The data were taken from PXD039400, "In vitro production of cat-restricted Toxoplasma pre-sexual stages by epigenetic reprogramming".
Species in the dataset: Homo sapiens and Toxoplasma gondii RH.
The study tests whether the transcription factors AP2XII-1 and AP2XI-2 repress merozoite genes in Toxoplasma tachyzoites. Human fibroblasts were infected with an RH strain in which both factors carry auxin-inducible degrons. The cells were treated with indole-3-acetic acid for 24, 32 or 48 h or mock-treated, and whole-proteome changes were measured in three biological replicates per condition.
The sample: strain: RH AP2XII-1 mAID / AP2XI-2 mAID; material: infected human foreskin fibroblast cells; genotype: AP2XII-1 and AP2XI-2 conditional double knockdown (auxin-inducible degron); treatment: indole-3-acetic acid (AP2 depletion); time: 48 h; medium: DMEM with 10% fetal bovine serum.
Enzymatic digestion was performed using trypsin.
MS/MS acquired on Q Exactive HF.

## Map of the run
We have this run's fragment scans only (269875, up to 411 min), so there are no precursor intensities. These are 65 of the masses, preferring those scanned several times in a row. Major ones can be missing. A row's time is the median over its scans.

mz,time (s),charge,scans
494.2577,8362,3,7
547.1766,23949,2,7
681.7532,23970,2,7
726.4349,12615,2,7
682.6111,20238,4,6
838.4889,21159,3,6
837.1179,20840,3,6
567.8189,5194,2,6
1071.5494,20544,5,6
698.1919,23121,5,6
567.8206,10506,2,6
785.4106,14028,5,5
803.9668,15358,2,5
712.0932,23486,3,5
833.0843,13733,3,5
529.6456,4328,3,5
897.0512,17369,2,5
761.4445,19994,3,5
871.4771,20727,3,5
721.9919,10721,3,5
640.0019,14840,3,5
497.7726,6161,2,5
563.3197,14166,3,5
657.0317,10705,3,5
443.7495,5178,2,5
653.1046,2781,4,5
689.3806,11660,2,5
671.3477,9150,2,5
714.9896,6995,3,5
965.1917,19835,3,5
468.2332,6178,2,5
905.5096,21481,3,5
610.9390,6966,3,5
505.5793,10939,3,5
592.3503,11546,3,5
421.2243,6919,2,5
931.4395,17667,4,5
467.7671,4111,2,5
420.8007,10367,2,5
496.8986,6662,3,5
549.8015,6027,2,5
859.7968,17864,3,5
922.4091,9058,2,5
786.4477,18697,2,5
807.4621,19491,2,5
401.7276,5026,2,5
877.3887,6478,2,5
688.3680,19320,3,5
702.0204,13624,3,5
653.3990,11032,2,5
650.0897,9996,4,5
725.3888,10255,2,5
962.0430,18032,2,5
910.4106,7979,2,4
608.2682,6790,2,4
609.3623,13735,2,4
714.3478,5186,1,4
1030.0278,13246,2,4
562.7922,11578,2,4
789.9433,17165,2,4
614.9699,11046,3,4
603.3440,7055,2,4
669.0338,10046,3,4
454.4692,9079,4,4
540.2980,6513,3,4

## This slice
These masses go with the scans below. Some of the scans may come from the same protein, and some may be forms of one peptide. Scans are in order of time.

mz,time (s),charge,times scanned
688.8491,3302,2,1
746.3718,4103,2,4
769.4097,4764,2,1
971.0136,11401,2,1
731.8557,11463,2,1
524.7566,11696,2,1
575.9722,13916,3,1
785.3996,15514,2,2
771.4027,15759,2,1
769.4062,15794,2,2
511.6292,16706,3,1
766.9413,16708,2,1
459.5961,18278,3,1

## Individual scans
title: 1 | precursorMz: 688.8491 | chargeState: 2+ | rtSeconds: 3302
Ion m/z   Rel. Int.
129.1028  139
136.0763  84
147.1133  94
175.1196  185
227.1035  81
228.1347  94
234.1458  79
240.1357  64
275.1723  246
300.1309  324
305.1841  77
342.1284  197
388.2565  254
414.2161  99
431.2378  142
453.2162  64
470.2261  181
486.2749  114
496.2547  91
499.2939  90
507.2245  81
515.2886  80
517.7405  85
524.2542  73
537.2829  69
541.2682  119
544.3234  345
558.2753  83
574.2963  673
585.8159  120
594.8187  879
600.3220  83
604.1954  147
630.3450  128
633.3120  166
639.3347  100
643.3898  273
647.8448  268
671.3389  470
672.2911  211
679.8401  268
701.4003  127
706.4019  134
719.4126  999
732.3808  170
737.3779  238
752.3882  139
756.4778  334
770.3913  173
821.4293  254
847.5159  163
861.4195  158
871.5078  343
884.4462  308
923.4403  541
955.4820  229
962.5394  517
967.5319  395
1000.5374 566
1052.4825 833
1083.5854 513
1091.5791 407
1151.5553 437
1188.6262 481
Peak annotations:
175.1196 y1 +R
431.2378 y3 +QQ
544.3234 y4 +I
643.3898 y5 +V
756.4778 y6 +L
871.5078 y7 +D
1000.5374 y8 +E
574.2963 y9²⁺ +M(+15.99)
414.2161 y3-NH3
1083.5854 y9-CH4SO
604.1954 b5-NH3
679.8401 parent-H2O²⁺
Candidate: QTM(+15.99)EDLVIQQR
Estimated probability: 99%
Next best: none in contention
Protein: WD domain, G-beta repeat-containing protein (BN1205_013630, A0A125YFJ3, Toxoplasma gondii)
Further peaks fit a co-eluting peptide: DAPEDKPGFLASK/2 at m/z 687.85, with y1 147.1133, y2 234.1458, y3 305.1841, y7 719.4126, y9 962.5394, y10 1091.5791, y11 1188.6262

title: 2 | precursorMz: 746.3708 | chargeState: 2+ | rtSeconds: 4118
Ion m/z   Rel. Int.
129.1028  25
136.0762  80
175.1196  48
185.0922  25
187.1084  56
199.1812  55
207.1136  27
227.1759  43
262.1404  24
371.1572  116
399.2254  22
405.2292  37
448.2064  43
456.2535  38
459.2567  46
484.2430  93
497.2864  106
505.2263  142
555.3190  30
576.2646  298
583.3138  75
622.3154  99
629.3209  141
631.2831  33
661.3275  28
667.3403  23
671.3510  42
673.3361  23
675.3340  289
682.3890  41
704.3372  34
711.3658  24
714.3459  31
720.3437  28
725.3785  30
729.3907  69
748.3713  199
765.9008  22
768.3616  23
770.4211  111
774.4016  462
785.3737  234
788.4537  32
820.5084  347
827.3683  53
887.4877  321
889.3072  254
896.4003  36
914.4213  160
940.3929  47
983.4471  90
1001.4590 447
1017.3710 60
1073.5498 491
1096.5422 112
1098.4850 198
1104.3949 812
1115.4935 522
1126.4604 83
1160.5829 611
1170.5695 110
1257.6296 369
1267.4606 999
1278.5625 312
Peak annotations:
262.1404 y2 +DK
448.2064 y4 +GE
505.2263 y5 +G
576.2646 y6 +A
675.3340 y7 +V
774.4016 y8 +V
887.4877 y9 +I
1073.5498 y11 +GE
1160.5829 y12 +S
1257.6296 y13 +P
629.3209 y13²⁺
129.1028 y1-H2O
207.1136 a2
371.1572 int PSGE
399.2254 int GEIV
484.2430 int PSGEI
583.3138 int PSGEIV
Candidate: FSPSGEIVVAGGEDK
Estimated probability: 99%
Next best: none in contention
Protein: WD domain, G-beta repeat-containing protein (BN1205_013630, A0A125YFJ3, Toxoplasma gondii)

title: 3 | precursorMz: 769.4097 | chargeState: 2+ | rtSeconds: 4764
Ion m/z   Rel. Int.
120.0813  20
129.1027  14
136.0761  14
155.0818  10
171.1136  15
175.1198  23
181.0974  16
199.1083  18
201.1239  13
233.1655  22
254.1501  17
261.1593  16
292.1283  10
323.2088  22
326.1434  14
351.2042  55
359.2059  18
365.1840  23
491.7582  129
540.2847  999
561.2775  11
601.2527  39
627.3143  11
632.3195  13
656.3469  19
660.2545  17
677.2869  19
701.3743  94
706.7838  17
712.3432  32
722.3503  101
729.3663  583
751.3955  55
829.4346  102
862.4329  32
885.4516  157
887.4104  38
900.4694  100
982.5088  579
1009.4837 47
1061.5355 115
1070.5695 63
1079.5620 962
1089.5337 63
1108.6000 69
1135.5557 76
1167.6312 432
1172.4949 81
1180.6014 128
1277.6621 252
Peak annotations:
175.1198 y1 +R
561.2775 y5
632.3195 y6 +A
729.3663 y7 +P
365.1840 y7²⁺
885.4516 y9 +GV
982.5088 y10 +P
491.7582 y10²⁺
1079.5620 y11 +P
540.2847 y11²⁺
1180.6014 y12 +T
1277.6621 y13 +P
261.1593 b2 +FL
712.3432 y7-NH3
233.1655 a2
155.0818 int PG
171.1136 int PT-CO
181.0974 int PT-H2O
199.1083 int PT
254.1501 int PGV
351.2042 int PPGV
120.0813 immonium F
Candidate: FLPTPPGVPANSGQR
Estimated probability: 99%
Next best: none in contention
Protein: WD domain, G-beta repeat-containing protein (BN1205_013630, A0A125YFJ3, Toxoplasma gondii)

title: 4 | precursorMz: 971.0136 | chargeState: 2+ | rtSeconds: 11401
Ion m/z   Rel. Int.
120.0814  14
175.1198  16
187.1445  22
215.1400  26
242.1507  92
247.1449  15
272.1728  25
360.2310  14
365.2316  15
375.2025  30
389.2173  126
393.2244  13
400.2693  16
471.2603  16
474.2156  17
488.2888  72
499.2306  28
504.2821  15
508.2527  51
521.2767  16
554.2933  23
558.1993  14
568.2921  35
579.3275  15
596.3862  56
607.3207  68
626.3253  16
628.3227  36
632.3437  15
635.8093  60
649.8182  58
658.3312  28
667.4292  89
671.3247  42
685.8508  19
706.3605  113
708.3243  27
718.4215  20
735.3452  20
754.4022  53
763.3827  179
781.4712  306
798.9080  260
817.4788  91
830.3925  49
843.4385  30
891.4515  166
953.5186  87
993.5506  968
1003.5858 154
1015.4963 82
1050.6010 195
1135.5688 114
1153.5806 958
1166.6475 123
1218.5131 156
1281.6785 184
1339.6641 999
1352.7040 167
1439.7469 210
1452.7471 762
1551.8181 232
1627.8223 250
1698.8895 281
Peak annotations:
175.1198 y1 +R
504.2821 y4 +DLT
718.4215 y6 +TL
817.4788 y7 +V
1003.5858 y9 +SV
1166.6475 y10 +Y
1281.6785 y11 +D
1352.7040 y12 +A
1439.7469 y13 +S
1627.8223 y15 +ST
215.1400 b2 +TL
632.3437 y11-H2O²⁺
187.1445 a2
Candidate: TLVSTSADYSVVTLDLTR
Estimated probability: 99%
Next best: none in contention
Protein: WD domain, G-beta repeat-containing protein (BN1205_013630, A0A125YFJ3, Toxoplasma gondii)
Further peaks fit a co-eluting peptide: IQFVLWC(+57.02)PDNAPVKPR/2 at m/z 970.52, with b2 242.1507, y2 272.1728, b3 389.2173, y3 400.2693, b4 488.2888, y6 667.4292, y7 781.4712, y9 993.5506, y10 1153.5806, y11 1339.6641, y12 1452.7471, y13 1551.8181, y14 1698.8895

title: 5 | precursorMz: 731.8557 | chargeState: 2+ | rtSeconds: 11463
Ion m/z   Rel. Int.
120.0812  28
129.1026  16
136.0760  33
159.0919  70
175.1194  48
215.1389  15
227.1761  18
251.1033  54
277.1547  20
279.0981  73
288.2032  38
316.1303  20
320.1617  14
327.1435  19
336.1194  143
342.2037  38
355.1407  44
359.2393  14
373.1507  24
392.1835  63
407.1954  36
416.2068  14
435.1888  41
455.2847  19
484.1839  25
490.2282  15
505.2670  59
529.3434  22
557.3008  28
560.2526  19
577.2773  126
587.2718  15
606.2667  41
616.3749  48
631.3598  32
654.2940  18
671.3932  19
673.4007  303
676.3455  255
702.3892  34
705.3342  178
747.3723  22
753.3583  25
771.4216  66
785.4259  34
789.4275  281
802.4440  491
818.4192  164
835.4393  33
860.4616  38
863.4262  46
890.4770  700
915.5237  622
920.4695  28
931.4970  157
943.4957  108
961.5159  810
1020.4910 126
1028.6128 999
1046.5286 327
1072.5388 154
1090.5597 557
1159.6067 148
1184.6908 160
Peak annotations:
175.1194 y1 +R
288.2032 y2 +L
577.2773 y4 +C(+57.02)E
676.3455 y5 +V
789.4275 y6 +L
890.4770 y7 +T
961.5159 y8 +A
1090.5597 y9 +E
373.1507 b3 +EGW
560.2526 y4-NH3
771.4216 y6-H2O
943.4957 y8-H2O
1072.5388 y9-H2O
355.1407 b3-H2O
484.1839 b4-H2O
215.1389 int TL
316.1303 int WE
159.0919 immonium W
Candidate: EGWEATLVC(+57.02)ELR
Estimated probability: 99%
Next best: none in contention
Protein: WD domain, G-beta repeat-containing protein (BN1205_013630, A0A125YFJ3, Toxoplasma gondii)
Further peaks fit a co-eluting peptide: DYGVLLEGSGLALR/2 at m/z 731.90, with b2 279.0981, b3 336.1194, y3 359.2393, b4 435.1888, y5 529.3434, y6 616.3749, y7 673.4007, y8 802.4440, y9 915.5237, y10 1028.6128

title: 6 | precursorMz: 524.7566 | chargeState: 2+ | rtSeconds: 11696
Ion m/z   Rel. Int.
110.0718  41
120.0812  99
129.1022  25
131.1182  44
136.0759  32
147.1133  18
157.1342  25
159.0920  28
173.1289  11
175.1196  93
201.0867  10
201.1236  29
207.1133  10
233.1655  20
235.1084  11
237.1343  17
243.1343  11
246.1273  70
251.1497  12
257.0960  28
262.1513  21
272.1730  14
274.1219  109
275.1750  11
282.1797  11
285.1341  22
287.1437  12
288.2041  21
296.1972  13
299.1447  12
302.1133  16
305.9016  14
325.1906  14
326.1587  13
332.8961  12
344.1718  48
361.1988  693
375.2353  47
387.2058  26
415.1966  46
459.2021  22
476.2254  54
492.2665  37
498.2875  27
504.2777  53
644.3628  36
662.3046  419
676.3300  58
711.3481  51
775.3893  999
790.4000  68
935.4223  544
Peak annotations:
175.1196 y1 +R
361.1988 y2 +W
476.2254 y3 +D
662.3046 y4 +W
775.3893 y5 +L
935.4223 y6 +C(+57.02)
274.1219 b2 +LC(+57.02)
387.2058 b3 +L
344.1718 y2-NH3
459.2021 y3-NH3
246.1273 a2
302.1133 int WD
415.1966 int LWD
159.0920 immonium W
Candidate: LC(+57.02)LWDWR
Estimated probability: 99%
Next best: none in contention
Protein: WD domain, G-beta repeat-containing protein (BN1205_013630, A0A125YFJ3, Toxoplasma gondii)

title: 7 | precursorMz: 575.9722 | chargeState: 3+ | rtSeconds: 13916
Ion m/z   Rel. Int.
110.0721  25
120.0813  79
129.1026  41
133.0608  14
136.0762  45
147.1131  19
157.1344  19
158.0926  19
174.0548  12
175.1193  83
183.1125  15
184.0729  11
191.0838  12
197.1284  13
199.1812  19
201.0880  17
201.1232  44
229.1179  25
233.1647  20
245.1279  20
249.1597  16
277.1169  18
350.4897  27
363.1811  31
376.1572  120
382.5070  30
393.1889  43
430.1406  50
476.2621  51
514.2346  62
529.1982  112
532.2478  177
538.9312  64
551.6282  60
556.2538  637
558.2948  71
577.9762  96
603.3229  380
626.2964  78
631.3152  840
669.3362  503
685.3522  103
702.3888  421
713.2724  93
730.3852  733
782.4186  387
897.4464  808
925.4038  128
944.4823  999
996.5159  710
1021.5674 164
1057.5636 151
Peak annotations:
175.1193 y1 +R
393.1889 y2 +W(+31.99)
556.2538 y3 +Y
669.3362 y4 +L
782.4186 y5 +L
897.4464 y6 +D
996.5159 y7 +V
532.2478 b6
631.3152 b7 +V
730.3852 b8 +V
944.4823 b10 +VD
1057.5636 b11 +L
158.0926 y1-NH3
514.2346 b6-H2O
603.3229 a7
702.3888 a8
201.1232 int DL-CO
229.1179 int DL
136.0762 immonium Y
Candidate: RGSSGSVVVDLLYW(+31.99)R
Estimated probability: 90%
Next best: none in contention
Protein: a variant or close relative of Reticulon-4 (RTN4, Q9NQC3, Homo sapiens)

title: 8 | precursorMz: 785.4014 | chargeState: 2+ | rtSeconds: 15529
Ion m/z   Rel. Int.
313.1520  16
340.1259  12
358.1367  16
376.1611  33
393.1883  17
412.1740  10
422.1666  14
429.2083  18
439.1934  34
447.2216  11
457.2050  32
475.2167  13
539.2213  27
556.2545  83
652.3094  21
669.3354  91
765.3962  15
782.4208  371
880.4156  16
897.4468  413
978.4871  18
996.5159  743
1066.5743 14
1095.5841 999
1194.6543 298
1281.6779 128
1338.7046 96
Compared with scan 7, this peptide measures about 156.11 Da lighter. Recurring here: scan 7's y2, y3, y4, y5, y6 and y7. Shifted by that mass: scan 7's b7 to 475.2167 (b6 here).
Peak annotations:
393.1883 y2 +W(+31.99)R
556.2545 y3 +Y
669.3354 y4 +L
782.4208 y5 +L
897.4468 y6 +D
996.5159 y7 +V
1095.5841 y8 +V
1194.6543 y9 +V
1281.6779 y10 +S
1338.7046 y11 +G
475.2167 b6
376.1611 y2-NH3
539.2213 y3-NH3
652.3094 y4-NH3
765.3962 y5-NH3
880.4156 y6-NH3
358.1367 b5-H2O
457.2050 b6-H2O
447.2216 a6
Candidate: GSSGSVVVDLLYW(+31.99)R
Estimated probability: 90%
Next best: none in contention
Protein: a variant or close relative of Reticulon-4 (RTN4, Q9NQC3, Homo sapiens)

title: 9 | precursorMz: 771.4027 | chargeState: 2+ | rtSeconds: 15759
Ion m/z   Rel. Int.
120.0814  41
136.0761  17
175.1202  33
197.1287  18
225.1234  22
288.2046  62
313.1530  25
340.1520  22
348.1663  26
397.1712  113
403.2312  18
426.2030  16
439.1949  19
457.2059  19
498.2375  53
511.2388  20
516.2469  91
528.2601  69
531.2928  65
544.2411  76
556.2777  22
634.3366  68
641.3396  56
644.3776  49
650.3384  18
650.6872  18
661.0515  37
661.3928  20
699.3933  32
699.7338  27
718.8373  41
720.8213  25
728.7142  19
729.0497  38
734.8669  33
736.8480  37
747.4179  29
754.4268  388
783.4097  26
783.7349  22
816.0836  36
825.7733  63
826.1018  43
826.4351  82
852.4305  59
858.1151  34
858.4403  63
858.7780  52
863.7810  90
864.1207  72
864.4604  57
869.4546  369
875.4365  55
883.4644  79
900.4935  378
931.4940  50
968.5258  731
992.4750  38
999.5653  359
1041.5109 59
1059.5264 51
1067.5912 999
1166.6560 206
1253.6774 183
Relative to scan 8, the neutral mass is about 28.00 Da lighter. Moved by the same mass: scan 8's y3 to 528.2601, y4 to 641.3396, y5 to 754.4268, y6 to 869.4546, y7 to 968.5258.
Peak annotations:
175.1202 y1 +R
528.2601 y3 +YW(+3.99)
641.3396 y4 +L
754.4268 y5 +L
869.4546 y6 +D
968.5258 y7 +V
1067.5912 y8 +V
1166.6560 y9 +V
1253.6774 y10 +S
348.1663 y2-NH3
511.2388 y3-NH3
852.4305 y6-NH3
457.2059 b6-H2O
556.2777 b7-H2O
883.4644 b10-H2O
136.0761 immonium Y
Candidate: GSSGSVVVDLLYW(+3.99)R
Estimated probability: 90%
Next best: none in contention
Protein: a variant or close relative of Reticulon-4 (RTN4, Q9NQC3, Homo sapiens)

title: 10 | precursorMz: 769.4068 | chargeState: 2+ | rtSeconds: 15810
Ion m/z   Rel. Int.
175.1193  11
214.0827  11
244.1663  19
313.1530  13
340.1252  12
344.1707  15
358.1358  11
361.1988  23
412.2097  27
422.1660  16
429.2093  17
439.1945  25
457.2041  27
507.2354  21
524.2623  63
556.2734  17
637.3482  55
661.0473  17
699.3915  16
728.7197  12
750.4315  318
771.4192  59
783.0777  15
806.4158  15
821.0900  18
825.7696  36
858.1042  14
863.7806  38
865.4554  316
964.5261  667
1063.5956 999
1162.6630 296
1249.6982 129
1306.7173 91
Relative to scan 9, the neutral mass is about 3.99 Da lighter. Recurring here: scan 9's y1. Shifted by that mass: that scan's y3 to 524.2623, y4 to 637.3482, y5 to 750.4315, y6 to 865.4554, y7 to 964.5261.
Peak annotations:
175.1193 y1 +R
361.1988 y2 +W
524.2623 y3 +Y
637.3482 y4 +L
750.4315 y5 +L
865.4554 y6 +D
964.5261 y7 +V
1063.5956 y8 +V
1162.6630 y9 +V
1249.6982 y10 +S
1306.7173 y11 +G
344.1707 y2-NH3
507.2354 y3-NH3
214.0827 b3-H2O
358.1358 b5-H2O
457.2041 b6-H2O
556.2734 b7-H2O
Candidate: GSSGSVVVDLLYWR
Estimated probability: 99%
Next best: none in contention
Protein: a variant or close relative of Reticulon-4 (RTN4, Q9NQC3, Homo sapiens)

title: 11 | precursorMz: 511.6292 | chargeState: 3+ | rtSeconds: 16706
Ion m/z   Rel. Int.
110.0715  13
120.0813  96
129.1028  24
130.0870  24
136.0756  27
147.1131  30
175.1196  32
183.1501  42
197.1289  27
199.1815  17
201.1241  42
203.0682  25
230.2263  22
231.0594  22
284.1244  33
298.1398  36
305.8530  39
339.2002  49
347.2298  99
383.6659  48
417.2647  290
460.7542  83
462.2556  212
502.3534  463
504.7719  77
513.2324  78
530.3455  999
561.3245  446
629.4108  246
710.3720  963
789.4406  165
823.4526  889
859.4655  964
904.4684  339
Peak annotations:
147.1131 y1 +K
347.2298 y3 +SL
462.2556 y4 +D
561.3245 y5 +V
789.4406 y7 +DL
904.4684 y8 +D
417.2647 b3 +RLF
530.3455 b4 +L
629.4108 b5 +V
859.4655 b7 +DD
129.1028 y1-H2O
130.0870 y1-NH3
502.3534 a4
201.1241 int SL
203.0682 int DS
231.0594 int DD
120.0813 immonium F
Candidate: RLFLVDDLVDSLK
Estimated probability: 99%
Next best: none in contention
Protein: Reticulon-4 (RTN4, Q9NQC3, Homo sapiens)

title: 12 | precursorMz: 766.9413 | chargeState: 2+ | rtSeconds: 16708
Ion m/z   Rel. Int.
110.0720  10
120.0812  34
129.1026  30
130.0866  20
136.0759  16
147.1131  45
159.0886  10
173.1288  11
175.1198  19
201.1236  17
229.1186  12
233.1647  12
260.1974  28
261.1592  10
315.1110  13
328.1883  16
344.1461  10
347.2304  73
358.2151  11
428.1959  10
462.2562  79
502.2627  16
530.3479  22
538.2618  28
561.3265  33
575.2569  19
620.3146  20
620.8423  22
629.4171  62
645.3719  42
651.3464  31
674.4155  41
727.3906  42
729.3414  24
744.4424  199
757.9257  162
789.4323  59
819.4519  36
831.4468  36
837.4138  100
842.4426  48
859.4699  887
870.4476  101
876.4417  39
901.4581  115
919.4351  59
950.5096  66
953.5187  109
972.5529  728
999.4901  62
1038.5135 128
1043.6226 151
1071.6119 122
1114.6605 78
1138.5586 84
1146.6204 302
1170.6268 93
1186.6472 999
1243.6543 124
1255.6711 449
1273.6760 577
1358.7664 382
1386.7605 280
The same neutral mass as scan 11, in a different charge state and at about the same time. Shared peaks include scan 11's b4, b5, b7, y1, y3, y4, y5 and y7.
Peak annotations:
147.1131 y1 +K
260.1974 y2 +L
347.2304 y3 +S
462.2562 y4 +D
561.3265 y5 +V
674.4155 y6 +L
789.4323 y7 +D
502.2627 y9²⁺ +VD
530.3479 b4
629.4171 b5 +V
744.4424 b6 +D
859.4699 b7 +D
972.5529 b8 +L
1071.6119 b9 +V
1186.6472 b10 +D
1273.6760 b11 +S
1386.7605 b12 +L
129.1026 y1-H2O
130.0866 y1-NH3
1358.7664 y12-H2O
842.4426 b7-NH3
1255.6711 b11-H2O
1043.6226 a9
757.9257 parent-H2O²⁺
173.1288 int SL-CO
201.1236 int SL
229.1186 int DL
233.1647 int LF-CO
261.1592 int LF
328.1883 int LVD
344.1461 int DDL
120.0812 immonium F
Candidate: RLFLVDDLVDSLK
Estimated probability: 99%
Next best: none in contention
Protein: Reticulon-4 (RTN4, Q9NQC3, Homo sapiens)

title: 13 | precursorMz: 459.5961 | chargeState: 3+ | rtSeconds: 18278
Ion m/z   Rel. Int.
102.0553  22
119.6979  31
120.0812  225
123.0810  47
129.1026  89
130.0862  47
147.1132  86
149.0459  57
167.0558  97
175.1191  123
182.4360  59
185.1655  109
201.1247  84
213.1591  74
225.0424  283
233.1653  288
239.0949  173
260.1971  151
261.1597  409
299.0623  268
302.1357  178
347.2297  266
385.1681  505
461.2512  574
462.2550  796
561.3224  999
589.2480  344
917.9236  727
Relative to scan 11, this peptide measures about 156.10 Da lighter. The peaks in common include that scan's y1, y3, y4 and y5. Moved by the same mass: scan 11's b3 to 261.1597 (b2 here).
Peak annotations:
147.1132 y1 +K
260.1971 y2 +L
347.2297 y3 +S
462.2550 y4 +D
561.3224 y5 +V
261.1597 b2 +LF
129.1026 y1-H2O
130.0862 y1-NH3
233.1653 a2
185.1655 int LV-CO
201.1247 int SL
213.1591 int LV
302.1357 int VDS
120.0812 immonium F
Candidate: LFLVDDLVDSLK
Estimated probability: 99%
Next best: none in contention
Protein: Reticulon-4 (RTN4, Q9NQC3, Homo sapiens)

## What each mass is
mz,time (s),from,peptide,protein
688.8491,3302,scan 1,QTM(+15.99)EDLVIQQR,"WD domain, G-beta repeat-containing protein (A0A125YFJ3)"
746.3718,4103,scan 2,FSPSGEIVVAGGEDK,"WD domain, G-beta repeat-containing protein (A0A125YFJ3)"
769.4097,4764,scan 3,FLPTPPGVPANSGQR,"WD domain, G-beta repeat-containing protein (A0A125YFJ3)"
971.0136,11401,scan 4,TLVSTSADYSVVTLDLTR,"WD domain, G-beta repeat-containing protein (A0A125YFJ3)"
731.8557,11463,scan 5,EGWEATLVC(+57.02)ELR,"WD domain, G-beta repeat-containing protein (A0A125YFJ3)"
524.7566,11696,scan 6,LC(+57.02)LWDWR,"WD domain, G-beta repeat-containing protein (A0A125YFJ3)"
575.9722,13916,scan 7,RGSSGSVVVDLLYW(+31.99)R,a variant or close relative of RTN4
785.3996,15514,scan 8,GSSGSVVVDLLYW(+31.99)R,a variant or close relative of RTN4
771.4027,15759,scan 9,GSSGSVVVDLLYW(+3.99)R,a variant or close relative of RTN4
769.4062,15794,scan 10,GSSGSVVVDLLYWR,a variant or close relative of RTN4
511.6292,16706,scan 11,RLFLVDDLVDSLK,RTN4
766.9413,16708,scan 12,RLFLVDDLVDSLK,RTN4
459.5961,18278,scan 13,LFLVDDLVDSLK,RTN4

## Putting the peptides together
- Scans 1, 2, 3, 4, 5 and 6: 6 peptides of WD domain, G-beta repeat-containing protein (BN1205_013630, A0A125YFJ3, Toxoplasma gondii). These scans cover residues 118-132, 157-168, 195-201, 228-242, 371-388 and 448-458 of its 518 residues.
- Scans 7, 8, 9, 10, 11, 12 and 13: 4 peptides of Reticulon-4 (RTN4, Q9NQC3, Homo sapiens) or of its close relatives.